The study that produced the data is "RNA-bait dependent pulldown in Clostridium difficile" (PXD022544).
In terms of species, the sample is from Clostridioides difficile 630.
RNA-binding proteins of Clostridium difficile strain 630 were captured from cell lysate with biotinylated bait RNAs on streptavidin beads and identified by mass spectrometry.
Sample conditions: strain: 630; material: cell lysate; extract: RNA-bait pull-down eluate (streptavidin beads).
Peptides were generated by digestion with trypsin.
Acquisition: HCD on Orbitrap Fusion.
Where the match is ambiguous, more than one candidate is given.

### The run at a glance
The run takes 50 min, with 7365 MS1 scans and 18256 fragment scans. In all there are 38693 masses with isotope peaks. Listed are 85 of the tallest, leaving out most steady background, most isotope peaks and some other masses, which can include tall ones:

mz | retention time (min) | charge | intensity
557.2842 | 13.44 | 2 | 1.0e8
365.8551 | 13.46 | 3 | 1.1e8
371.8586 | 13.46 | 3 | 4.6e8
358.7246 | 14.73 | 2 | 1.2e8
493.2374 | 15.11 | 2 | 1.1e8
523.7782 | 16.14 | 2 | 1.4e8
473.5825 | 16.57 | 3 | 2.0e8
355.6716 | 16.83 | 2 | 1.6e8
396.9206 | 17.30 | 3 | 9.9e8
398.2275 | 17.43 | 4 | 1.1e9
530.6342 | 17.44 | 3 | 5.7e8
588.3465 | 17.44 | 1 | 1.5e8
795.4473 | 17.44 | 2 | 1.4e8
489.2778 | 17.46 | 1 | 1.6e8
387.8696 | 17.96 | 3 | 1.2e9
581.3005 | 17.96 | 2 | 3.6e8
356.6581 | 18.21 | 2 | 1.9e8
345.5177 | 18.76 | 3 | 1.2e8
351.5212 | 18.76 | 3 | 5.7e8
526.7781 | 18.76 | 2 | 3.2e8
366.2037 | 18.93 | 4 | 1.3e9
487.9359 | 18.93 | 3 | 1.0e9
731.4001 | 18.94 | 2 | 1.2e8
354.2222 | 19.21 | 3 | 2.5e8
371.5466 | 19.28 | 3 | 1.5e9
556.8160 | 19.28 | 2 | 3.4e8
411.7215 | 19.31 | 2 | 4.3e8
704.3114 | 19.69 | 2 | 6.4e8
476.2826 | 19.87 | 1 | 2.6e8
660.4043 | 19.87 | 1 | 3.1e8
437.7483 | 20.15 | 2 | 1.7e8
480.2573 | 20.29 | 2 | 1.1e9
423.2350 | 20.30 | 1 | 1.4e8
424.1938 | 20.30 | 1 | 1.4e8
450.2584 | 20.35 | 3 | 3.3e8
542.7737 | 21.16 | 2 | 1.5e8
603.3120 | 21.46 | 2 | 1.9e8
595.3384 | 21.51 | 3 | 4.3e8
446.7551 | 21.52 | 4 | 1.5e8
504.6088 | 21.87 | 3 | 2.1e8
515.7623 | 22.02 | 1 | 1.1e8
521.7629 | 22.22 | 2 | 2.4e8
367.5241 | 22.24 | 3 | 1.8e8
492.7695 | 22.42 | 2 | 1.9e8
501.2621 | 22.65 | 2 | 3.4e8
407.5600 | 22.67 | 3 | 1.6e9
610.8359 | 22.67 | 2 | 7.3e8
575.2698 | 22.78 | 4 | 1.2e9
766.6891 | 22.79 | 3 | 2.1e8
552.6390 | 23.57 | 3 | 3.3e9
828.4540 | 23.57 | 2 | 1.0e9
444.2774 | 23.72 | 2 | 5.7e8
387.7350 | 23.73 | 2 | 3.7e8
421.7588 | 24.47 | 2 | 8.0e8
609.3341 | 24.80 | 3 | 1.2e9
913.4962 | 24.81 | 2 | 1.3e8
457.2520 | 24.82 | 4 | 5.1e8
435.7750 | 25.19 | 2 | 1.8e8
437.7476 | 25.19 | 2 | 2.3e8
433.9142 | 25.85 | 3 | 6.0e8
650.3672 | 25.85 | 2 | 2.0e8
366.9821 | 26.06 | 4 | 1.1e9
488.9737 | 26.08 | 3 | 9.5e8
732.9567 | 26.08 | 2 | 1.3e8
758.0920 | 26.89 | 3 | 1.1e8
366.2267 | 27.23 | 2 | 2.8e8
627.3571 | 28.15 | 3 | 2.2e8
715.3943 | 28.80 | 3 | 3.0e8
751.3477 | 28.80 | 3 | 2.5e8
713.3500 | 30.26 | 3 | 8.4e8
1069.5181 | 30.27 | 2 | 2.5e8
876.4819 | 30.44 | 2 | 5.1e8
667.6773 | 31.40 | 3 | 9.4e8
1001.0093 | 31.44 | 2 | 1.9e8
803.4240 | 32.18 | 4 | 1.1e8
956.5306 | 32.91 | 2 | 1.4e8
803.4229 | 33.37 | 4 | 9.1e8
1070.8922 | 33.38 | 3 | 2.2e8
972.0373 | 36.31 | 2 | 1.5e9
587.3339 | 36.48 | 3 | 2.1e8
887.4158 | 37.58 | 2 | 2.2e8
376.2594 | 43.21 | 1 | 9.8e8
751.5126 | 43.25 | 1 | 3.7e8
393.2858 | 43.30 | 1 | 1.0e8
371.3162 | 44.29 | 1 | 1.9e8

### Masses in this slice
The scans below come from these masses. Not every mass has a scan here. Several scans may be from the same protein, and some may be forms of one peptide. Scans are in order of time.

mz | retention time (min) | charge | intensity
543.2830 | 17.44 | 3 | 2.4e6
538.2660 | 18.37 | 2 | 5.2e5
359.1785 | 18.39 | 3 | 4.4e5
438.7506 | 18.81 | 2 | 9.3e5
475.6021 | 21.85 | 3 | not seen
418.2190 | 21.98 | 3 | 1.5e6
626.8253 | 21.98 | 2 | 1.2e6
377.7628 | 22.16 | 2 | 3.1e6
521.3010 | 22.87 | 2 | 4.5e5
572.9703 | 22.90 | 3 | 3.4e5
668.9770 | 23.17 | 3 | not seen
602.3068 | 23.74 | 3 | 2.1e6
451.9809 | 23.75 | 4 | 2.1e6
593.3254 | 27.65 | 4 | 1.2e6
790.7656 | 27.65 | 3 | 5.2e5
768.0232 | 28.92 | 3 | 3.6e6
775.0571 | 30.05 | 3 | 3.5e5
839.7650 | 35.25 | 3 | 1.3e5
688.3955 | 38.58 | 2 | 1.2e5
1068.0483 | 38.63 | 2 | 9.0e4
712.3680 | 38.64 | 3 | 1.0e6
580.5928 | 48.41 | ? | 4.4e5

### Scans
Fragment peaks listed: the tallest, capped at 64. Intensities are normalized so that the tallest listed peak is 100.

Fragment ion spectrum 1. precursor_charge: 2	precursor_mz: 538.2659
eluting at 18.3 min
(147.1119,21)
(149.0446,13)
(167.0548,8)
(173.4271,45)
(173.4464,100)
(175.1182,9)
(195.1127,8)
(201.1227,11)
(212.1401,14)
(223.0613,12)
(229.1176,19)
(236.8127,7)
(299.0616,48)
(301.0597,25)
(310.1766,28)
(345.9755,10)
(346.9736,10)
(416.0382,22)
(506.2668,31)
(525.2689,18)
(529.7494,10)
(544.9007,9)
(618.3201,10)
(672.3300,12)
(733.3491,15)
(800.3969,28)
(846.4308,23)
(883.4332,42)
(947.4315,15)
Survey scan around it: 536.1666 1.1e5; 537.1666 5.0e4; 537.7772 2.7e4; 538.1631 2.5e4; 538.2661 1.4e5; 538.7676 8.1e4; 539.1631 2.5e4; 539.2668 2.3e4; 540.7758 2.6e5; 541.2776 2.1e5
Proposed sequence: KM[+15.9949]GAFSQYK (0.99)
Peaks accounted for:
(147.1119,21) = y1
(149.0446,13) = ?
(167.0548,8) = ?
(173.4271,45) = ?
(173.4464,100) = ?
(175.1182,9) = ?
(195.1127,8) = ?
(201.1227,11) = ?
(212.1401,14) = b2-CH4SO
(223.0613,12) = ?
(229.1176,19) = ?
(236.8127,7) = ?
(299.0616,48) = ?
(301.0597,25) = ?
(310.1766,28) = y2
(345.9755,10) = ?
(346.9736,10) = ?
(416.0382,22) = ?
(506.2668,31) = precursor-CH4SO^2
(525.2689,18) = y4
(529.7494,10) = precursor-NH3^2
(544.9007,9) = ?
(618.3201,10) = ?
(672.3300,12) = y5
(733.3491,15) = ?
(800.3969,28) = y7
(846.4308,23) = ?
(883.4332,42) = y8-CH4SO
(947.4315,15) = y8

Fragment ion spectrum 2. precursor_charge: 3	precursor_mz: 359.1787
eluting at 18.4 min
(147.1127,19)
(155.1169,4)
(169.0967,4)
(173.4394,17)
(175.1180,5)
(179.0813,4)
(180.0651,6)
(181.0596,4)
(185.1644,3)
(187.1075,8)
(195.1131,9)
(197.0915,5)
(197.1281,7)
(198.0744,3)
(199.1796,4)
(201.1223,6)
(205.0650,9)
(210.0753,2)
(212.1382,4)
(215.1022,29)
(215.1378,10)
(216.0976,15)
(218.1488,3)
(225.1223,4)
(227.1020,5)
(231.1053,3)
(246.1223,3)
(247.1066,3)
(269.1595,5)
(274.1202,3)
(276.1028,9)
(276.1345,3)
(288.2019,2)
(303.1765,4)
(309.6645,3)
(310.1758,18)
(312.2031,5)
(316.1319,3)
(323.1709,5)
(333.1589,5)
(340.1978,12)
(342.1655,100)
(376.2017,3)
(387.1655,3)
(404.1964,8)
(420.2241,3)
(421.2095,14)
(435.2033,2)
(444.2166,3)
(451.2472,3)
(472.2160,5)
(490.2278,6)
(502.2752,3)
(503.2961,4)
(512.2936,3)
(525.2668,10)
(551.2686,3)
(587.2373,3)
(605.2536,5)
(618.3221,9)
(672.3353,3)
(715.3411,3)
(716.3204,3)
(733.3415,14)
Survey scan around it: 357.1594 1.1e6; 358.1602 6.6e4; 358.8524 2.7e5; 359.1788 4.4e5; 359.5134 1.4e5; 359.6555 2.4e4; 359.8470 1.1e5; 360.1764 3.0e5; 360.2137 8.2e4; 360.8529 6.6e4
The same neutral mass as scan 1, at another charge and at about the same time. Recurring here: scan 1's y1, y2, y4 and y5.
Proposed sequence: KM[+15.9949]GAFSQYK (0.99)
Peaks accounted for:
(147.1127,19) = y1
(155.1169,4) = ?
(169.0967,4) = ?
(173.4394,17) = ?
(175.1180,5) = ?
(179.0813,4) = ?
(180.0651,6) = ?
(181.0596,4) = ?
(185.1644,3) = ?
(187.1075,8) = ?
(195.1131,9) = ?
(197.0915,5) = ?
(197.1281,7) = ?
(198.0744,3) = ?
(199.1796,4) = ?
(201.1223,6) = ?
(205.0650,9) = ?
(210.0753,2) = ?
(212.1382,4) = b2-CH4SO
(215.1022,29) = ?
(215.1378,10) = ?
(216.0976,15) = ?
(218.1488,3) = ?
(225.1223,4) = ?
(227.1020,5) = ?
(231.1053,3) = ?
(246.1223,3) = ?
(247.1066,3) = ?
(269.1595,5) = b3-CH4SO
(274.1202,3) = ?
(276.1028,9) = ?
(276.1345,3) = b2
(288.2019,2) = ?
(303.1765,4) = ?
(309.6645,3) = ?
(310.1758,18) = y2
(312.2031,5) = ?
(316.1319,3) = b3-NH3
(323.1709,5) = ?
(333.1589,5) = b3
(340.1978,12) = b4-CH4SO
(342.1655,100) = ?
(376.2017,3) = a4
(387.1655,3) = b4-NH3
(404.1964,8) = b4
(420.2241,3) = y3-H2O
(421.2095,14) = y3-NH3
(435.2033,2) = ?
(444.2166,3) = ?
(451.2472,3) = ?
(472.2160,5) = ?
(490.2278,6) = ?
(502.2752,3) = ?
(503.2961,4) = ?
(512.2936,3) = ?
(525.2668,10) = y4
(551.2686,3) = b5
(587.2373,3) = ?
(605.2536,5) = ?
(618.3221,9) = ?
(672.3353,3) = y5
(715.3411,3) = ?
(716.3204,3) = ?
(733.3415,14) = ?

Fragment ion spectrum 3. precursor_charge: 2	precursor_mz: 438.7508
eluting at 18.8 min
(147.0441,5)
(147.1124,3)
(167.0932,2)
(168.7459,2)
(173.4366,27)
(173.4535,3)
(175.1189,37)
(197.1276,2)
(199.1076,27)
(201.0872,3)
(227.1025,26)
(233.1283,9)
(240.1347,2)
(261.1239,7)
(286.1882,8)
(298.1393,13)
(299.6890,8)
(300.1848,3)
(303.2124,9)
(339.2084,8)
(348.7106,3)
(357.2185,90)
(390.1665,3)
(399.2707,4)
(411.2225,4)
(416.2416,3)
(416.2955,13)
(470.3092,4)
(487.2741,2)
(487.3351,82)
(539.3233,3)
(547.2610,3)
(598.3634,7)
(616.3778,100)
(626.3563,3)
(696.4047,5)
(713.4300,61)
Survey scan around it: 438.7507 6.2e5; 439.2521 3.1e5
Proposed sequence: YPEALKR (0.99)
Peaks accounted for:
(147.0441,5) = ?
(147.1124,3) = ?
(167.0932,2) = ?
(168.7459,2) = ?
(173.4366,27) = ?
(173.4535,3) = ?
(175.1189,37) = y1
(197.1276,2) = ?
(199.1076,27) = internal-PE-CO
(201.0872,3) = internal-EA
(227.1025,26) = internal-PE
(233.1283,9) = a2
(240.1347,2) = ?
(261.1239,7) = b2
(286.1882,8) = y2-NH3
(298.1393,13) = internal-PEA
(299.6890,8) = y5-H2O^2
(300.1848,3) = ?
(303.2124,9) = y2
(339.2084,8) = ?
(348.7106,3) = ?
(357.2185,90) = y6^2
(390.1665,3) = b3
(399.2707,4) = y3-NH3
(411.2225,4) = internal-PEAL
(416.2416,3) = ?
(416.2955,13) = y3
(470.3092,4) = y4-NH3
(487.2741,2) = ?
(487.3351,82) = y4
(539.3233,3) = ?
(547.2610,3) = ?
(598.3634,7) = y5-H2O
(616.3778,100) = y5
(626.3563,3) = ?
(696.4047,5) = y6-NH3
(713.4300,61) = y6

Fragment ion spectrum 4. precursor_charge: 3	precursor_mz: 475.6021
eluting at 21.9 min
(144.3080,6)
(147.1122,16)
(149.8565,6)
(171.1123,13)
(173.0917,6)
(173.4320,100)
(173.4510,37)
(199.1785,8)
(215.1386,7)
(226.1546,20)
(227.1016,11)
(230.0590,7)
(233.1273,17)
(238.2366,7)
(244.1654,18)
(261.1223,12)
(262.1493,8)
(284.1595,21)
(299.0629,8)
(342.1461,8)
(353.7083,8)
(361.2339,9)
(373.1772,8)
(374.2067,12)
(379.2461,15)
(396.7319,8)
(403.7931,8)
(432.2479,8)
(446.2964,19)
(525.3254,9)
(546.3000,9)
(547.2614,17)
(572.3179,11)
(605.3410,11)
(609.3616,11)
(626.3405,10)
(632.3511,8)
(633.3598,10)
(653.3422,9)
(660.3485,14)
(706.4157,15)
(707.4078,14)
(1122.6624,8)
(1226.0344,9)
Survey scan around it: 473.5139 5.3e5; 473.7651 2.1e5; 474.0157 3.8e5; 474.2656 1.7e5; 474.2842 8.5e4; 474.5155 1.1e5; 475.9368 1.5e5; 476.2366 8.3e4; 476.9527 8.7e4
Proposed sequence: KHIPENPYISVK (0.99)
Peaks accounted for:
(144.3080,6) = ?
(147.1122,16) = y1
(149.8565,6) = ?
(171.1123,13) = ?
(173.0917,6) = ?
(173.4320,100) = ?
(173.4510,37) = ?
(199.1785,8) = ?
(215.1386,7) = y4-NH3^2
(226.1546,20) = ?
(227.1016,11) = ?
(230.0590,7) = ?
(233.1273,17) = ?
(238.2366,7) = ?
(244.1654,18) = ?
(261.1223,12) = ?
(262.1493,8) = ?
(284.1595,21) = ?
(299.0629,8) = ?
(342.1461,8) = ?
(353.7083,8) = y6^2
(361.2339,9) = b3-H2O
(373.1772,8) = ?
(374.2067,12) = ?
(379.2461,15) = b3
(396.7319,8) = ?
(403.7931,8) = ?
(432.2479,8) = ?
(446.2964,19) = y4
(525.3254,9) = ?
(546.3000,9) = ?
(547.2614,17) = ?
(572.3179,11) = ?
(605.3410,11) = b5
(609.3616,11) = y5
(626.3405,10) = ?
(632.3511,8) = ?
(633.3598,10) = ?
(653.3422,9) = ?
(660.3485,14) = ?
(706.4157,15) = y6
(707.4078,14) = ?
(1122.6624,8) = ?
(1226.0344,9) = ?

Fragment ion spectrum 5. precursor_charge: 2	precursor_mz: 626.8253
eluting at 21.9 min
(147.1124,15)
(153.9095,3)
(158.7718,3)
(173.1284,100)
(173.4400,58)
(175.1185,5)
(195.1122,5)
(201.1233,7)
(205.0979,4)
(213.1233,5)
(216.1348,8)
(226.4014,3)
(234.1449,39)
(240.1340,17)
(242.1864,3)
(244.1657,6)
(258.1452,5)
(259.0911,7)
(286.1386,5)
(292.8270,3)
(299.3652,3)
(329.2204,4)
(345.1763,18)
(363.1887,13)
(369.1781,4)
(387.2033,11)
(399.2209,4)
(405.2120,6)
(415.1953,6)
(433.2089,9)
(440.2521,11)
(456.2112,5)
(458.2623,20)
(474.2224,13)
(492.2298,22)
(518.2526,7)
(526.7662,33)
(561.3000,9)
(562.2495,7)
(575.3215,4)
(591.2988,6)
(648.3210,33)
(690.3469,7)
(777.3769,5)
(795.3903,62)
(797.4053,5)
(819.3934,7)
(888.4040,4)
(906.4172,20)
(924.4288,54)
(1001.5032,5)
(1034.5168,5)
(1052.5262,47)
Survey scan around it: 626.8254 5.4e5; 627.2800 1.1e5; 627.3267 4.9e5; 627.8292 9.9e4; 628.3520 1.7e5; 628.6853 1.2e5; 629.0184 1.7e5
Proposed sequence: SIKEFGVEESK (0.99)
Peaks accounted for:
(147.1124,15) = y1
(153.9095,3) = ?
(158.7718,3) = ?
(173.1284,100) = a2
(173.4400,58) = ?
(175.1185,5) = ?
(195.1122,5) = ?
(201.1233,7) = b2
(205.0979,4) = internal-FG
(213.1233,5) = ?
(216.1348,8) = y2-H2O
(226.4014,3) = ?
(234.1449,39) = y2
(240.1340,17) = internal-KE-H2O
(242.1864,3) = internal-IK
(244.1657,6) = ?
(258.1452,5) = internal-KE
(259.0911,7) = internal-EE
(286.1386,5) = internal-GVE
(292.8270,3) = ?
(299.3652,3) = ?
(329.2204,4) = b3
(345.1763,18) = y3-H2O
(363.1887,13) = y3
(369.1781,4) = ?
(387.2033,11) = internal-KEF-H2O
(399.2209,4) = ?
(405.2120,6) = internal-KEF
(415.1953,6) = ?
(433.2089,9) = internal-EFGV
(440.2521,11) = b4-H2O
(456.2112,5) = ?
(458.2623,20) = b4
(474.2224,13) = y4-H2O
(492.2298,22) = y4
(518.2526,7) = y9-NH3^2
(526.7662,33) = y9^2
(561.3000,9) = ?
(562.2495,7) = ?
(575.3215,4) = ?
(591.2988,6) = y5
(648.3210,33) = y6
(690.3469,7) = ?
(777.3769,5) = y7-H2O
(795.3903,62) = y7
(797.4053,5) = ?
(819.3934,7) = ?
(888.4040,4) = ?
(906.4172,20) = y8-H2O
(924.4288,54) = y8
(1001.5032,5) = b9-H2O
(1034.5168,5) = y9-H2O
(1052.5262,47) = y9

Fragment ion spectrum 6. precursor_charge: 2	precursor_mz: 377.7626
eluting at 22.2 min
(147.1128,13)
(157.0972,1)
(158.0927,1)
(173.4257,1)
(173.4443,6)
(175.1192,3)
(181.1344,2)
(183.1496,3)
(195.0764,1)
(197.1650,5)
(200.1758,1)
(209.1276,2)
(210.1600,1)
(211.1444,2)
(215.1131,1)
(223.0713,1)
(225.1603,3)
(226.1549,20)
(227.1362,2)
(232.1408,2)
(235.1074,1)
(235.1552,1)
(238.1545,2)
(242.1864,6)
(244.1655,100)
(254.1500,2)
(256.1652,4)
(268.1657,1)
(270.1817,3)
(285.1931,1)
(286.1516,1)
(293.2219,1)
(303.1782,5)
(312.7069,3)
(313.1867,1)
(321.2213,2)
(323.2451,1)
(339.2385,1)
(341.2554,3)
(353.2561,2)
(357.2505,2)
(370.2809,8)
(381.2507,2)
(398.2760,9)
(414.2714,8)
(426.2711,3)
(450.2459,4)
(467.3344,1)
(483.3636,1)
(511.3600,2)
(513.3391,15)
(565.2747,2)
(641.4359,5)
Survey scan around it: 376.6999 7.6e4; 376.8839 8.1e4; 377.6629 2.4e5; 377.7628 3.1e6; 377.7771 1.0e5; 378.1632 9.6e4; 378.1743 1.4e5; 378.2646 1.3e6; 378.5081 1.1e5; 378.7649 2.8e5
Proposed sequence: LKVGIPK (0.99)
Peaks accounted for:
(147.1128,13) = y1
(157.0972,1) = internal-VG
(158.0927,1) = ?
(173.4257,1) = ?
(173.4443,6) = ?
(175.1192,3) = ?
(181.1344,2) = ?
(183.1496,3) = internal-IP-CO
(195.0764,1) = ?
(197.1650,5) = ?
(200.1758,1) = ?
(209.1276,2) = ?
(210.1600,1) = ?
(211.1444,2) = internal-IP
(215.1131,1) = ?
(223.0713,1) = ?
(225.1603,3) = b2-NH3
(226.1549,20) = y2-H2O
(227.1362,2) = y2-NH3
(232.1408,2) = ?
(235.1074,1) = ?
(235.1552,1) = ?
(238.1545,2) = ?
(242.1864,6) = b2
(244.1655,100) = y2
(254.1500,2) = ?
(256.1652,4) = ?
(268.1657,1) = internal-GIP
(270.1817,3) = internal-VGI
(285.1931,1) = internal-KVG
(286.1516,1) = ?
(293.2219,1) = ?
(303.1782,5) = ?
(312.7069,3) = y6-NH3^2
(313.1867,1) = ?
(321.2213,2) = y6^2
(323.2451,1) = b3-H2O
(339.2385,1) = y3-H2O
(341.2554,3) = b3
(353.2561,2) = ?
(357.2505,2) = y3
(370.2809,8) = a4
(381.2507,2) = b4-NH3
(398.2760,9) = b4
(414.2714,8) = y4
(426.2711,3) = ?
(450.2459,4) = ?
(467.3344,1) = ?
(483.3636,1) = a5
(511.3600,2) = b5
(513.3391,15) = y5
(565.2747,2) = ?
(641.4359,5) = y6

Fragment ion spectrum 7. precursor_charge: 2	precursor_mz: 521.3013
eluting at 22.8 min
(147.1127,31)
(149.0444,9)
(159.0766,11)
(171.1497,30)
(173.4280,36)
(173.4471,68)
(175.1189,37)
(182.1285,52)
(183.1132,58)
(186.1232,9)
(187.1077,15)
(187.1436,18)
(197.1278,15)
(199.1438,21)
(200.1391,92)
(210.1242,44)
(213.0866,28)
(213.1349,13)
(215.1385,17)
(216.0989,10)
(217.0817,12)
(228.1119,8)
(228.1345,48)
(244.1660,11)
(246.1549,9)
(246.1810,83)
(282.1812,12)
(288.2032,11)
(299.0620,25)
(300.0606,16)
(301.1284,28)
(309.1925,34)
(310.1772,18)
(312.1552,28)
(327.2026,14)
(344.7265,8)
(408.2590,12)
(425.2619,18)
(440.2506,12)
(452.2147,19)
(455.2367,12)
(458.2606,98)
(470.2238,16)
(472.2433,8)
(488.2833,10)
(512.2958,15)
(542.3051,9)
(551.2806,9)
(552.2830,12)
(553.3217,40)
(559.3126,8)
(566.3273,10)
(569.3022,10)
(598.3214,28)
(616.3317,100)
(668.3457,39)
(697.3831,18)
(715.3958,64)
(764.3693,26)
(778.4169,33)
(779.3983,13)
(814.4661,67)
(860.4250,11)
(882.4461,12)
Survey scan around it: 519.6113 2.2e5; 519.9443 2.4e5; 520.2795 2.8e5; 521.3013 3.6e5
Proposed sequence: QVVVGTPDVK (0.99)
Peaks accounted for:
(147.1127,31) = y1
(149.0444,9) = ?
(159.0766,11) = internal-GT
(171.1497,30) = internal-VV-CO
(173.4280,36) = ?
(173.4471,68) = ?
(175.1189,37) = ?
(182.1285,52) = ?
(183.1132,58) = ?
(186.1232,9) = ?
(187.1077,15) = ?
(187.1436,18) = ?
(197.1278,15) = ?
(199.1438,21) = internal-VV
(200.1391,92) = a2
(210.1242,44) = b2-H2O
(213.0866,28) = internal-PD
(213.1349,13) = ?
(215.1385,17) = ?
(216.0989,10) = ?
(217.0817,12) = ?
(228.1119,8) = ?
(228.1345,48) = b2
(244.1660,11) = ?
(246.1549,9) = ?
(246.1810,83) = y2
(282.1812,12) = ?
(288.2032,11) = ?
(299.0620,25) = ?
(300.0606,16) = ?
(301.1284,28) = ?
(309.1925,34) = b3-H2O
(310.1772,18) = b3-NH3
(312.1552,28) = internal-PDV
(327.2026,14) = b3
(344.7265,8) = ?
(408.2590,12) = b4-H2O
(425.2619,18) = ?
(440.2506,12) = y4-H2O
(452.2147,19) = ?
(455.2367,12) = ?
(458.2606,98) = y4
(470.2238,16) = ?
(472.2433,8) = ?
(488.2833,10) = ?
(512.2958,15) = precursor-H2O^2
(542.3051,9) = ?
(551.2806,9) = ?
(552.2830,12) = ?
(553.3217,40) = ?
(559.3126,8) = y5
(566.3273,10) = b6-H2O
(569.3022,10) = ?
(598.3214,28) = y6-H2O
(616.3317,100) = y6
(668.3457,39) = ?
(697.3831,18) = y7-H2O
(715.3958,64) = y7
(764.3693,26) = ?
(778.4169,33) = ?
(779.3983,13) = b8-NH3
(814.4661,67) = y8
(860.4250,11) = ?
(882.4461,12) = ?

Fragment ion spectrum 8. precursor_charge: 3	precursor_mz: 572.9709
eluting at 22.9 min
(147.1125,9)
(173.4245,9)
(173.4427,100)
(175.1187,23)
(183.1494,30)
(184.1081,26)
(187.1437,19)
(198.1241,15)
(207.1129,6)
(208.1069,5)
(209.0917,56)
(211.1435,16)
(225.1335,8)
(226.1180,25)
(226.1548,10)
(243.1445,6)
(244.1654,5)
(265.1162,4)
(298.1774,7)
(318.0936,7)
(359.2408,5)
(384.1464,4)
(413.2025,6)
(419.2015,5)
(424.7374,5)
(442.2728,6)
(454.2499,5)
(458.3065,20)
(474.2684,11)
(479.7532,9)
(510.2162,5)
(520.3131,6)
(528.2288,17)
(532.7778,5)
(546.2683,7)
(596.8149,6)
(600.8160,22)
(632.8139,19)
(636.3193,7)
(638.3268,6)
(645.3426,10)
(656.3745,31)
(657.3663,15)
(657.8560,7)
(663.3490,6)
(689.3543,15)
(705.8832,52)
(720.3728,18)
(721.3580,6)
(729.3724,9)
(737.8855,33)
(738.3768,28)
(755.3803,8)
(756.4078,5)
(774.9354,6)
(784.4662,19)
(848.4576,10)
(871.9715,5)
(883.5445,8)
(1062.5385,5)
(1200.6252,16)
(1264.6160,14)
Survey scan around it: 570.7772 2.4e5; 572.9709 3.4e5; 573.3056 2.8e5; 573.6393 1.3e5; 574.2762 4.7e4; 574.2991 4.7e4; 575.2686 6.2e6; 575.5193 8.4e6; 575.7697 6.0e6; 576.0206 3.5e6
Proposed sequence: NKPLSDDVKM[+15.9949]DVLAR (0.99)
Peaks accounted for:
(147.1125,9) = ?
(173.4245,9) = ?
(173.4427,100) = ?
(175.1187,23) = y1
(183.1494,30) = ?
(184.1081,26) = ?
(187.1437,19) = ?
(198.1241,15) = ?
(207.1129,6) = ?
(208.1069,5) = ?
(209.0917,56) = ?
(211.1435,16) = ?
(225.1335,8) = b2-H2O
(226.1180,25) = b2-NH3
(226.1548,10) = ?
(243.1445,6) = b2
(244.1654,5) = ?
(265.1162,4) = ?
(298.1774,7) = internal-PLS
(318.0936,7) = internal-SDD
(359.2408,5) = y3
(384.1464,4) = ?
(413.2025,6) = internal-PLSD
(419.2015,5) = ?
(424.7374,5) = y7^2
(442.2728,6) = y8-CH4SO^2
(454.2499,5) = ?
(458.3065,20) = y4
(474.2684,11) = y8^2
(479.7532,9) = ?
(510.2162,5) = ?
(520.3131,6) = ?
(528.2288,17) = internal-PLSDD
(532.7778,5) = ?
(546.2683,7) = ?
(596.8149,6) = ?
(600.8160,22) = y11-CH4SO^2
(632.8139,19) = y11^2
(636.3193,7) = ?
(638.3268,6) = ?
(645.3426,10) = ?
(656.3745,31) = y6-CH4SO
(657.3663,15) = ?
(657.8560,7) = ?
(663.3490,6) = ?
(689.3543,15) = y12^2
(705.8832,52) = y13-CH4SO^2
(720.3728,18) = y6
(721.3580,6) = ?
(729.3724,9) = y13-NH3^2
(737.8855,33) = y13^2
(738.3768,28) = ?
(755.3803,8) = ?
(756.4078,5) = ?
(774.9354,6) = ?
(784.4662,19) = y7-CH4SO
(848.4576,10) = y7
(871.9715,5) = ?
(883.5445,8) = ?
(1062.5385,5) = ?
(1200.6252,16) = y11-CH4SO
(1264.6160,14) = y11

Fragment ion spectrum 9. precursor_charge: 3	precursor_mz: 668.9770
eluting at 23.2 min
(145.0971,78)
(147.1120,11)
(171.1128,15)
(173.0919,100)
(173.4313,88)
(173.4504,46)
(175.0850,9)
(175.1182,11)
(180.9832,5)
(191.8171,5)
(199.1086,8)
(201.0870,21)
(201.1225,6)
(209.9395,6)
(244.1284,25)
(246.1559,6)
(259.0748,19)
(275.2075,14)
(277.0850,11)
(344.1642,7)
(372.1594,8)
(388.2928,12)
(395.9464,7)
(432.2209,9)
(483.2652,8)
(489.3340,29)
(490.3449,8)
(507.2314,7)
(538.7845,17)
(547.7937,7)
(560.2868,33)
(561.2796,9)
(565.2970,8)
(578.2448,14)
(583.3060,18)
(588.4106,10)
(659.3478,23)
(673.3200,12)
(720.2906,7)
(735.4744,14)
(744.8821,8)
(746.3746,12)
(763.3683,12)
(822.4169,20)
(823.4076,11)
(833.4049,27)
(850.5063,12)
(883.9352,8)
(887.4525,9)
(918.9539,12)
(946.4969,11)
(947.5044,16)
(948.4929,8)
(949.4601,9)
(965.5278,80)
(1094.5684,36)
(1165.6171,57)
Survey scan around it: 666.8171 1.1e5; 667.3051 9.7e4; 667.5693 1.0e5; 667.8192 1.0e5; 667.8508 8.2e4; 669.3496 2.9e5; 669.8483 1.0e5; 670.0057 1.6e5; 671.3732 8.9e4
Proposed sequence: unassigned
A peptide near this m/z would explain some peaks: TAAENDFVTLKK [z=2] - y1 147.1120, b2 173.0919, b3 244.1284, y2 275.2075, y3 388.2928, y5 588.4106, y6 735.4744, y7 850.5063

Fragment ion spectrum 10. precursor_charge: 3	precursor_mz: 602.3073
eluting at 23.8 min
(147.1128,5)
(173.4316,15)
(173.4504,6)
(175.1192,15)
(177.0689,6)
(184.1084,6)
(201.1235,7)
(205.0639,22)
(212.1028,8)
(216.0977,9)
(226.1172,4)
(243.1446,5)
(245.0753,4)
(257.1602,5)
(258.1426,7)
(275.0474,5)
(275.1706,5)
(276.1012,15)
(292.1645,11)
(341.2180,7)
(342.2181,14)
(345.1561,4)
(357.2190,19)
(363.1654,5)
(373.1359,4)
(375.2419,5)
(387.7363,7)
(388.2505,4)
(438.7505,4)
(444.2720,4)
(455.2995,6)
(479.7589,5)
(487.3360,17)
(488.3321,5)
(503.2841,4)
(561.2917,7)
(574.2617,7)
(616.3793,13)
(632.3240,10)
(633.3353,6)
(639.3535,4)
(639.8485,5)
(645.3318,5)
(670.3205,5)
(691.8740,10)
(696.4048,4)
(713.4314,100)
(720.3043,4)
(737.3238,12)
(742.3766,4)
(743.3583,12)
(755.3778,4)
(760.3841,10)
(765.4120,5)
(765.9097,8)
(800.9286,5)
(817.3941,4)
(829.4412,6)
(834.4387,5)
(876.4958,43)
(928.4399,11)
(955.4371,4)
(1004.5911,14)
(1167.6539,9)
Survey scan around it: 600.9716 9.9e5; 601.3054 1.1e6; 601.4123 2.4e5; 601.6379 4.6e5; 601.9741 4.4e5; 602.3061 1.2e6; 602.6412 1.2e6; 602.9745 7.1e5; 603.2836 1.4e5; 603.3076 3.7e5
Compared with scan 3, the neutral mass is about 928.41 Da heavier. The peaks in common include that scan's y1, y4, y5, y6 and y6^2.
Proposed sequence: M[+15.9949]GAFSQYKYPEALKR (0.99)
Peaks accounted for:
(147.1128,5) = ?
(173.4316,15) = ?
(173.4504,6) = ?
(175.1192,15) = y1
(177.0689,6) = a2
(184.1084,6) = ?
(201.1235,7) = ?
(205.0639,22) = b2
(212.1028,8) = b3-CH4SO
(216.0977,9) = internal-SQ
(226.1172,4) = ?
(243.1446,5) = ?
(245.0753,4) = ?
(257.1602,5) = ?
(258.1426,7) = ?
(275.0474,5) = ?
(275.1706,5) = ?
(276.1012,15) = b3
(292.1645,11) = internal-YK
(341.2180,7) = ?
(342.2181,14) = ?
(345.1561,4) = internal-FSQ-H2O
(357.2190,19) = y6^2
(363.1654,5) = internal-FSQ
(373.1359,4) = ?
(375.2419,5) = ?
(387.7363,7) = ?
(388.2505,4) = ?
(438.7505,4) = y7^2
(444.2720,4) = ?
(455.2995,6) = ?
(479.7589,5) = ?
(487.3360,17) = y4
(488.3321,5) = ?
(503.2841,4) = ?
(561.2917,7) = ?
(574.2617,7) = b6-CH4SO
(616.3793,13) = y5
(632.3240,10) = ?
(633.3353,6) = ?
(639.3535,4) = y10-H2O^2
(639.8485,5) = y10-NH3^2
(645.3318,5) = ?
(670.3205,5) = ?
(691.8740,10) = y11^2
(696.4048,4) = y6-NH3
(713.4314,100) = y6
(720.3043,4) = ?
(737.3238,12) = b7-CH4SO
(742.3766,4) = ?
(743.3583,12) = ?
(755.3778,4) = ?
(760.3841,10) = ?
(765.4120,5) = y12^2
(765.9097,8) = y12^2 13C
(800.9286,5) = y13^2
(817.3941,4) = ?
(829.4412,6) = y14^2
(834.4387,5) = ?
(876.4958,43) = y7
(928.4399,11) = ?
(955.4371,4) = ?
(1004.5911,14) = y8
(1167.6539,9) = y9
Probably co-isolated: NKVLNDEDIQEDIQK [z=3] - y1 147.1128, b2 243.1446, y2 275.1706, b4 455.2995, y4 503.2841, y5 632.3240, y6 760.3841, b8 928.4399

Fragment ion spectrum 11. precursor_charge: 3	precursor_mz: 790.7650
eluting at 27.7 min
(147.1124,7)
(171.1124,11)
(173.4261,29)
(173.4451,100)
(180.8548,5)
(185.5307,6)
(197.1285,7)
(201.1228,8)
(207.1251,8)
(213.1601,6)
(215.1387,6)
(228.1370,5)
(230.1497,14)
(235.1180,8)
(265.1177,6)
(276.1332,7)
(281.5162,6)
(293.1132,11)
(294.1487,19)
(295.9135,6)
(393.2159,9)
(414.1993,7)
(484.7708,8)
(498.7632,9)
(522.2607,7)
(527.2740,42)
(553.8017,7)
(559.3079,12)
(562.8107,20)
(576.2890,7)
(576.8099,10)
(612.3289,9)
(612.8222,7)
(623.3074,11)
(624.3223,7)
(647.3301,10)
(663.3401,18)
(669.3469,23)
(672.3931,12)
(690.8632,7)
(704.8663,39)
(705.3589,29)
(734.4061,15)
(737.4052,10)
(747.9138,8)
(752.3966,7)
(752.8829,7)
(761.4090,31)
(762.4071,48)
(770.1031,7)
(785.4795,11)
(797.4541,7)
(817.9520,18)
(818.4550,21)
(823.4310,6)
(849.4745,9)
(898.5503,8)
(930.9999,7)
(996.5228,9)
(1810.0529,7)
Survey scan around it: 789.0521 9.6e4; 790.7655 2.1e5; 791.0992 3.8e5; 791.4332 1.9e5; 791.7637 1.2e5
Proposed sequence: LGAFHHVPHGVANALLITEVM[+15.9949]K (0.99)
Peaks accounted for:
(147.1124,7) = y1
(171.1124,11) = b2
(173.4261,29) = ?
(173.4451,100) = ?
(180.8548,5) = ?
(185.5307,6) = ?
(197.1285,7) = internal-VP
(201.1228,8) = ?
(207.1251,8) = internal-PH-CO
(213.1601,6) = ?
(215.1387,6) = internal-IT
(228.1370,5) = internal-GVA
(230.1497,14) = y2-CH4SO
(235.1180,8) = internal-PH
(265.1177,6) = ?
(276.1332,7) = internal-GAF
(281.5162,6) = ?
(293.1132,11) = ?
(294.1487,19) = y2
(295.9135,6) = ?
(393.2159,9) = y3
(414.1993,7) = ?
(484.7708,8) = ?
(498.7632,9) = b9^2
(522.2607,7) = y4
(527.2740,42) = b10^2
(553.8017,7) = ?
(559.3079,12) = y5-CH4SO
(562.8107,20) = ?
(576.2890,7) = internal-PHGVAN
(576.8099,10) = b11^2
(612.3289,9) = b12^2
(612.8222,7) = ?
(623.3074,11) = y5
(624.3223,7) = ?
(647.3301,10) = ?
(663.3401,18) = b6
(669.3469,23) = b13^2
(672.3931,12) = y6-CH4SO
(690.8632,7) = ?
(704.8663,39) = b14^2
(705.3589,29) = ?
(734.4061,15) = ?
(737.4052,10) = ?
(747.9138,8) = y14-NH3^2
(752.3966,7) = b15-H2O^2
(752.8829,7) = ?
(761.4090,31) = b15^2
(762.4071,48) = b7
(770.1031,7) = ?
(785.4795,11) = y7-CH4SO
(797.4541,7) = ?
(817.9520,18) = b16^2
(818.4550,21) = b16^2 13C
(823.4310,6) = ?
(849.4745,9) = y7
(898.5503,8) = ?
(930.9999,7) = ?
(996.5228,9) = b9
(1810.0529,7) = ?

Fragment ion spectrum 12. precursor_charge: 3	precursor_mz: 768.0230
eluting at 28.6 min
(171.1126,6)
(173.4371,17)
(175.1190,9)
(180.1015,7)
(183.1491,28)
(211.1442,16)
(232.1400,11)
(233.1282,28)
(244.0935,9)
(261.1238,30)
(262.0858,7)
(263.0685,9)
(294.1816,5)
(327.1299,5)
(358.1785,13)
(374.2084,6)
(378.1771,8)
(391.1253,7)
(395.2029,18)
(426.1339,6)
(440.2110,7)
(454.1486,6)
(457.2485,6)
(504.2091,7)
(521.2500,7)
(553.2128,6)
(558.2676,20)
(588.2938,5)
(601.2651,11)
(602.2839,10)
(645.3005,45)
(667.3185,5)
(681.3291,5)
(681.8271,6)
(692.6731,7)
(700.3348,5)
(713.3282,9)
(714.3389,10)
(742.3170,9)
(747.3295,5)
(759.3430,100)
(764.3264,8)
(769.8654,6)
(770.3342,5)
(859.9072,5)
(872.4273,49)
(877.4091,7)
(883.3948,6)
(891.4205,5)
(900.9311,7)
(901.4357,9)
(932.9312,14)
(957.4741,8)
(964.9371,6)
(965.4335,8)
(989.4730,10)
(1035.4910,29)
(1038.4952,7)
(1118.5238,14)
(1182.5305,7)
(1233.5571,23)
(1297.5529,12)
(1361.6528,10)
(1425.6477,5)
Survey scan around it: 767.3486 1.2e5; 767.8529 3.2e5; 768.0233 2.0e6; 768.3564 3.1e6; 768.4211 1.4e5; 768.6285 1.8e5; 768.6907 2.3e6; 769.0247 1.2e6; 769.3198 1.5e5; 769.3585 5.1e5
Proposed sequence: YPLM[+15.9949]NEIKDM[+15.9949]YLNSYYGR (0.99)
Peaks accounted for:
(171.1126,6) = ?
(173.4371,17) = ?
(175.1190,9) = y1
(180.1015,7) = ?
(183.1491,28) = internal-PL-CO
(211.1442,16) = internal-PL
(232.1400,11) = y2
(233.1282,28) = a2
(244.0935,9) = internal-NE
(261.1238,30) = b2
(262.0858,7) = internal-M[+15.9949]N
(263.0685,9) = internal-DM[+15.9949]
(294.1816,5) = ?
(327.1299,5) = ?
(358.1785,13) = internal-PLM[+15.9949]
(374.2084,6) = b3
(378.1771,8) = y3-NH3
(391.1253,7) = ?
(395.2029,18) = y3
(426.1339,6) = internal-DM[+15.9949]Y
(440.2110,7) = ?
(454.1486,6) = ?
(457.2485,6) = b4-CH4SO
(504.2091,7) = internal-LM[+15.9949]NE
(521.2500,7) = ?
(553.2128,6) = ?
(558.2676,20) = y4
(588.2938,5) = ?
(601.2651,11) = internal-PLM[+15.9949]NE
(602.2839,10) = ?
(645.3005,45) = y5
(667.3185,5) = ?
(681.3291,5) = y11-CH4SO^2
(681.8271,6) = y11-CH4SO^2 13C
(692.6731,7) = ?
(700.3348,5) = b6-CH4SO
(713.3282,9) = y11^2
(714.3389,10) = ?
(742.3170,9) = y6-NH3
(747.3295,5) = ?
(759.3430,100) = y6
(764.3264,8) = b6
(769.8654,6) = y12^2
(770.3342,5) = ?
(859.9072,5) = ?
(872.4273,49) = y7
(877.4091,7) = b7
(883.3948,6) = ?
(891.4205,5) = y14^2
(900.9311,7) = ?
(901.4357,9) = ?
(932.9312,14) = y15-CH4SO^2
(957.4741,8) = ?
(964.9371,6) = y15^2
(965.4335,8) = y15^2 13C
(989.4730,10) = ?
(1035.4910,29) = y8
(1038.4952,7) = ?
(1118.5238,14) = y9-CH4SO
(1182.5305,7) = y9
(1233.5571,23) = y10-CH4SO
(1297.5529,12) = y10
(1361.6528,10) = y11-CH4SO
(1425.6477,5) = y11

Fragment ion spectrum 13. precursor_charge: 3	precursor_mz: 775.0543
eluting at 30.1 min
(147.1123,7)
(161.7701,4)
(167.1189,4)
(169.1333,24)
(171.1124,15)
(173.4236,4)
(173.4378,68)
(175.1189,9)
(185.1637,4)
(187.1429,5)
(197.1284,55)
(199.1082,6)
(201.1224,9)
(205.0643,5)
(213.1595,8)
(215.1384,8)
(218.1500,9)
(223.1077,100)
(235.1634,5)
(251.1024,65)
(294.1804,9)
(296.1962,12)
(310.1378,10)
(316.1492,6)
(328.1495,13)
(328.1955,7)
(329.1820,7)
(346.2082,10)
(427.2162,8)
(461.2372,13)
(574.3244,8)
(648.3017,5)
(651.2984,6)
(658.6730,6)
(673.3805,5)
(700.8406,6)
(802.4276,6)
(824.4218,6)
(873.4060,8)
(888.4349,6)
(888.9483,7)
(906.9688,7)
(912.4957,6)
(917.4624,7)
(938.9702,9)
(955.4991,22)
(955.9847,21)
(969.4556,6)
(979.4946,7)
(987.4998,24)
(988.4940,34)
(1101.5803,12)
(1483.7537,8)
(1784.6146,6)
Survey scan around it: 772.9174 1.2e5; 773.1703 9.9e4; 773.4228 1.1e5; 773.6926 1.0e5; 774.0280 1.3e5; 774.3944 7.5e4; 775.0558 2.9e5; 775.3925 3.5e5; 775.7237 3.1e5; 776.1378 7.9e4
Proposed sequence: SYVPTEVM[+15.9949]GNKLADEVLDQAK (0.99)
Peaks accounted for:
(147.1123,7) = y1
(161.7701,4) = ?
(167.1189,4) = ?
(169.1333,24) = internal-VP-CO
(171.1124,15) = internal-PT-CO
(173.4236,4) = ?
(173.4378,68) = ?
(175.1189,9) = ?
(185.1637,4) = internal-VL-CO
(187.1429,5) = ?
(197.1284,55) = internal-VP
(199.1082,6) = internal-PT
(201.1224,9) = y2-NH3
(205.0643,5) = internal-M[+15.9949]G
(213.1595,8) = internal-VL
(215.1384,8) = ?
(218.1500,9) = y2
(223.1077,100) = a2
(235.1634,5) = ?
(251.1024,65) = b2
(294.1804,9) = ?
(296.1962,12) = ?
(310.1378,10) = internal-PTE-H2O
(316.1492,6) = ?
(328.1495,13) = internal-PTE
(328.1955,7) = y6-H2O^2
(329.1820,7) = y3-NH3
(346.2082,10) = y3
(427.2162,8) = internal-VPTE
(461.2372,13) = y4
(574.3244,8) = y5
(648.3017,5) = ?
(651.2984,6) = ?
(658.6730,6) = ?
(673.3805,5) = y6
(700.8406,6) = ?
(802.4276,6) = y7
(824.4218,6) = ?
(873.4060,8) = ?
(888.4349,6) = y16^2
(888.9483,7) = ?
(906.9688,7) = y17-CH4SO^2
(912.4957,6) = ?
(917.4624,7) = y8
(938.9702,9) = y17^2
(955.4991,22) = y18-CH4SO^2
(955.9847,21) = ?
(969.4556,6) = ?
(979.4946,7) = ?
(987.4998,24) = y18^2
(988.4940,34) = y9
(1101.5803,12) = y10
(1483.7537,8) = ?
(1784.6146,6) = ?

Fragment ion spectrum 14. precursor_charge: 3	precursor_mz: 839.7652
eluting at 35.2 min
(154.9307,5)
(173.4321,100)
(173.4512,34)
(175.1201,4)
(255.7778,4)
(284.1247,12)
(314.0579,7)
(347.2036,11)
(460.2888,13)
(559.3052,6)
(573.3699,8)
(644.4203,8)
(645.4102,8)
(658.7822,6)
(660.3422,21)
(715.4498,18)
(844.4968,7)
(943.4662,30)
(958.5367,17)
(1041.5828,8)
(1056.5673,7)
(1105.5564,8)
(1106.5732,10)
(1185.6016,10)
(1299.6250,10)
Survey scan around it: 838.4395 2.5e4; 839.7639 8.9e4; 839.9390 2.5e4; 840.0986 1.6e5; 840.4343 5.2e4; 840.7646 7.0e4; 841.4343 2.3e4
Proposed sequence: RTPGFTPADIENLM[+15.9949]NEAAILTAR (0.99)
Peaks accounted for:
(154.9307,5) = ?
(173.4321,100) = ?
(173.4512,34) = ?
(175.1201,4) = y1
(255.7778,4) = ?
(284.1247,12) = internal-PAD
(314.0579,7) = ?
(347.2036,11) = y3
(460.2888,13) = y4
(559.3052,6) = b5
(573.3699,8) = y5
(644.4203,8) = y6
(645.4102,8) = ?
(658.7822,6) = ?
(660.3422,21) = b6
(715.4498,18) = y7
(844.4968,7) = y8
(943.4662,30) = b9
(958.5367,17) = y9
(1041.5828,8) = ?
(1056.5673,7) = b10
(1105.5564,8) = y10
(1106.5732,10) = ?
(1185.6016,10) = b11
(1299.6250,10) = b12

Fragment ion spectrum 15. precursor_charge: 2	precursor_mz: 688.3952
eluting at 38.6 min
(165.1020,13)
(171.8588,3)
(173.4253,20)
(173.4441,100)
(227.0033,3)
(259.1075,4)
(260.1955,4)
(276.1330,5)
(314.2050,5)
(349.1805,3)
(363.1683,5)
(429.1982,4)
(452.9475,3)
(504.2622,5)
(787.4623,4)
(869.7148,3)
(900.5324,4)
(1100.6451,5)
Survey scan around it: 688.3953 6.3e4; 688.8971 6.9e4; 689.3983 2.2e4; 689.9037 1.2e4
Proposed sequence: FQSLLVAIEDLK (0.99)
Peaks accounted for:
(165.1020,13) = ?
(171.8588,3) = ?
(173.4253,20) = ?
(173.4441,100) = ?
(227.0033,3) = ?
(259.1075,4) = b2-NH3
(260.1955,4) = y2
(276.1330,5) = b2
(314.2050,5) = ?
(349.1805,3) = ?
(363.1683,5) = b3
(429.1982,4) = ?
(452.9475,3) = ?
(504.2622,5) = y4
(787.4623,4) = y7
(869.7148,3) = ?
(900.5324,4) = y8
(1100.6451,5) = y10

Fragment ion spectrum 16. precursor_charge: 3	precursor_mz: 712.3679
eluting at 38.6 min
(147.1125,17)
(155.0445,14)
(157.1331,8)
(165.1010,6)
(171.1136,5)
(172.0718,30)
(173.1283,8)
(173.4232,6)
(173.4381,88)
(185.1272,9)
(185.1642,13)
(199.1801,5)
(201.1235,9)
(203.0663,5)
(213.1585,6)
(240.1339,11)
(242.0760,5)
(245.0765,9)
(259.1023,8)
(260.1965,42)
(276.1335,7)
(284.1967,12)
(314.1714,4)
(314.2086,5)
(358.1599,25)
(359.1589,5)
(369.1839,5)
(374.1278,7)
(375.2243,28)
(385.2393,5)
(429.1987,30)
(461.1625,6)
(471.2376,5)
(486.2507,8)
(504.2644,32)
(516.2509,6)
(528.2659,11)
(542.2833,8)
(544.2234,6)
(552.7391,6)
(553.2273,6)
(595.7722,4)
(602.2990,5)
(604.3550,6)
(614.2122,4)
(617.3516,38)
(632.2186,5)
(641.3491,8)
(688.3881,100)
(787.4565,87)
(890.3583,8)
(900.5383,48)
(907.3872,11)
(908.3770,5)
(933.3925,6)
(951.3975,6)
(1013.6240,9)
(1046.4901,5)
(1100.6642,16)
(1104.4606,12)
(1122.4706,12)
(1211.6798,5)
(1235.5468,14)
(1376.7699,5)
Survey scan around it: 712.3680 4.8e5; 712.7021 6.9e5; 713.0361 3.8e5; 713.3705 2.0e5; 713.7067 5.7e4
Compared with scan 15, the neutral mass is about 759.31 Da heavier. The peaks in common include that scan's y2, y4, y7, y8 and y10. Shifted by that mass: that scan's b3 to 1122.4706 (b10 here).
Proposed sequence: GNSDEEKFQSLLVAIEDLK (0.99)
Peaks accounted for:
(147.1125,17) = y1
(155.0445,14) = b2-NH3
(157.1331,8) = internal-AI-CO
(165.1010,6) = ?
(171.1136,5) = internal-VA
(172.0718,30) = b2
(173.1283,8) = internal-SL-CO
(173.4232,6) = ?
(173.4381,88) = ?
(185.1272,9) = internal-AI
(185.1642,13) = internal-LV-CO
(199.1801,5) = ?
(201.1235,9) = internal-SL
(203.0663,5) = internal-SD
(213.1585,6) = internal-LV
(240.1339,11) = ?
(242.0760,5) = b3-NH3
(245.0765,9) = internal-DE
(259.1023,8) = b3
(260.1965,42) = y2
(276.1335,7) = internal-FQ
(284.1967,12) = internal-LVA
(314.1714,4) = internal-AIE
(314.2086,5) = internal-SLL
(358.1599,25) = internal-IED
(359.1589,5) = ?
(369.1839,5) = ?
(374.1278,7) = b4
(375.2243,28) = y3
(385.2393,5) = ?
(429.1987,30) = internal-AIED
(461.1625,6) = ?
(471.2376,5) = ?
(486.2507,8) = y4-H2O
(504.2644,32) = y4
(516.2509,6) = ?
(528.2659,11) = ?
(542.2833,8) = ?
(544.2234,6) = ?
(552.7391,6) = b10-H2O^2
(553.2273,6) = b10-NH3^2
(595.7722,4) = ?
(602.2990,5) = ?
(604.3550,6) = ?
(614.2122,4) = b6-H2O
(617.3516,38) = y5
(632.2186,5) = b6
(641.3491,8) = ?
(688.3881,100) = y6
(787.4565,87) = y7
(890.3583,8) = b8-NH3
(900.5383,48) = y8
(907.3872,11) = b8
(908.3770,5) = ?
(933.3925,6) = ?
(951.3975,6) = ?
(1013.6240,9) = y9
(1046.4901,5) = ?
(1100.6642,16) = y10
(1104.4606,12) = b10-H2O
(1122.4706,12) = b10
(1211.6798,5) = y11-NH3
(1235.5468,14) = b11
(1376.7699,5) = ?

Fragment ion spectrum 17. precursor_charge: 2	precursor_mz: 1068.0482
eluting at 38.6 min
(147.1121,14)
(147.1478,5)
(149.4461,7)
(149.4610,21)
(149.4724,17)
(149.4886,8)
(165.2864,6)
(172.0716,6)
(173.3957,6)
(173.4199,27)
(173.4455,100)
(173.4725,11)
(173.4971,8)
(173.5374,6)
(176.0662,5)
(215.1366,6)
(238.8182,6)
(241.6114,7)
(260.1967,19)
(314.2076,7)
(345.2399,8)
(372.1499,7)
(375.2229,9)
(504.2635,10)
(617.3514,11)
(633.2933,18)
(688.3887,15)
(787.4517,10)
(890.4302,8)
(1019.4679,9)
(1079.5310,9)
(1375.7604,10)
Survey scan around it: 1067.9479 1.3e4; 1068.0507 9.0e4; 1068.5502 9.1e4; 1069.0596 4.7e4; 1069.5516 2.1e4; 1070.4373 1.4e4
The same neutral mass as scan 16, in a different charge state and at about the same time. Recurring here: scan 16's b2, y1, y2, y3, y4, y5, y6 and y7.
Proposed sequence: GNSDEEKFQSLLVAIEDLK (0.99)
Peaks accounted for:
(147.1121,14) = y1
(147.1478,5) = ?
(149.4461,7) = ?
(149.4610,21) = ?
(149.4724,17) = ?
(149.4886,8) = ?
(165.2864,6) = ?
(172.0716,6) = b2
(173.3957,6) = ?
(173.4199,27) = ?
(173.4455,100) = ?
(173.4725,11) = ?
(173.4971,8) = ?
(173.5374,6) = ?
(176.0662,5) = ?
(215.1366,6) = ?
(238.8182,6) = ?
(241.6114,7) = ?
(260.1967,19) = y2
(314.2076,7) = internal-SLL
(345.2399,8) = ?
(372.1499,7) = ?
(375.2229,9) = y3
(504.2635,10) = y4
(617.3514,11) = y5
(633.2933,18) = ?
(688.3887,15) = y6
(787.4517,10) = y7
(890.4302,8) = ?
(1019.4679,9) = ?
(1079.5310,9) = ?
(1375.7604,10) = y12

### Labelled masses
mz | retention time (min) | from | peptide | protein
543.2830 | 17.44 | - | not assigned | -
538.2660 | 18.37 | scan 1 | KM[+15.9949]GAFSQYK | Aldehyde-alcohol dehydrogenase (A0AB74Q8D4)
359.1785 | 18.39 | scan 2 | KM[+15.9949]GAFSQYK | Aldehyde-alcohol dehydrogenase (A0AB74Q8D4)
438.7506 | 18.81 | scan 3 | YPEALKR | Aldehyde-alcohol dehydrogenase (A0AB74Q8D4)
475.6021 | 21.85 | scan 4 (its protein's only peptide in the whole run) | KHIPENPYISVK | Flagella glycosylation methyltransferase domain protein (Q18CY1) (rests on one peptide)
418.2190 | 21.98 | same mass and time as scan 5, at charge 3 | SIKEFGVEESK | Aldehyde-alcohol dehydrogenase (A0AB74Q8D4)
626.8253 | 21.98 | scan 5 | SIKEFGVEESK | Aldehyde-alcohol dehydrogenase (A0AB74Q8D4)
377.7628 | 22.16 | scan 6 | LKVGIPK | Aldehyde-alcohol dehydrogenase (A0AB74Q8D4)
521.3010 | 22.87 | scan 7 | QVVVGTPDVK | ftsH2
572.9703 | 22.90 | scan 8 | NKPLSDDVKM[+15.9949]DVLAR | ftsH2
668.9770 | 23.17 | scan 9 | not assigned | -
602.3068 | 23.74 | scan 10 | M[+15.9949]GAFSQYKYPEALKR | Aldehyde-alcohol dehydrogenase (A0AB74Q8D4)
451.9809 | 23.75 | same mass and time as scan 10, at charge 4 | M[+15.9949]GAFSQYKYPEALKR | Aldehyde-alcohol dehydrogenase (A0AB74Q8D4)
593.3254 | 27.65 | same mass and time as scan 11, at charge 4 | LGAFHHVPHGVANALLITEVM[+15.9949]K | Aldehyde-alcohol dehydrogenase (A0AB74Q8D4)
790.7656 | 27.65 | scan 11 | LGAFHHVPHGVANALLITEVM[+15.9949]K | Aldehyde-alcohol dehydrogenase (A0AB74Q8D4)
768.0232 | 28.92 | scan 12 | YPLM[+15.9949]NEIKDM[+15.9949]YLNSYYGR | Aldehyde-alcohol dehydrogenase (A0AB74Q8D4)
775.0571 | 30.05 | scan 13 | SYVPTEVM[+15.9949]GNKLADEVLDQAK | ftsH2
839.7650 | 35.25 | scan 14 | RTPGFTPADIENLM[+15.9949]NEAAILTAR | ftsH2
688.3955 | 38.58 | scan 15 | FQSLLVAIEDLK | Aldehyde-alcohol dehydrogenase (A0AB74Q8D4)
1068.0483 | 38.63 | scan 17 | GNSDEEKFQSLLVAIEDLK | Aldehyde-alcohol dehydrogenase (A0AB74Q8D4)
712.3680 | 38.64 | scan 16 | GNSDEEKFQSLLVAIEDLK | Aldehyde-alcohol dehydrogenase (A0AB74Q8D4)
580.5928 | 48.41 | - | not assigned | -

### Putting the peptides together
- Scans 1, 2, 3, 5, 6, 10, 11, 12, 15, 16 and 17: 9 peptides of Aldehyde-alcohol dehydrogenase (adhE_1, A0AB74Q8D4). These scans cover residues 750-771, 780-795, 807-843 and 867-884 of its 884 residues.
- Scans 7, 8, 13 and 14: 4 peptides of ATP-dependent zinc metalloprotease FtsH (ftsH2, Q181G0). These scans cover residues 81-101, 335-344 and 356-393 of its 664 residues.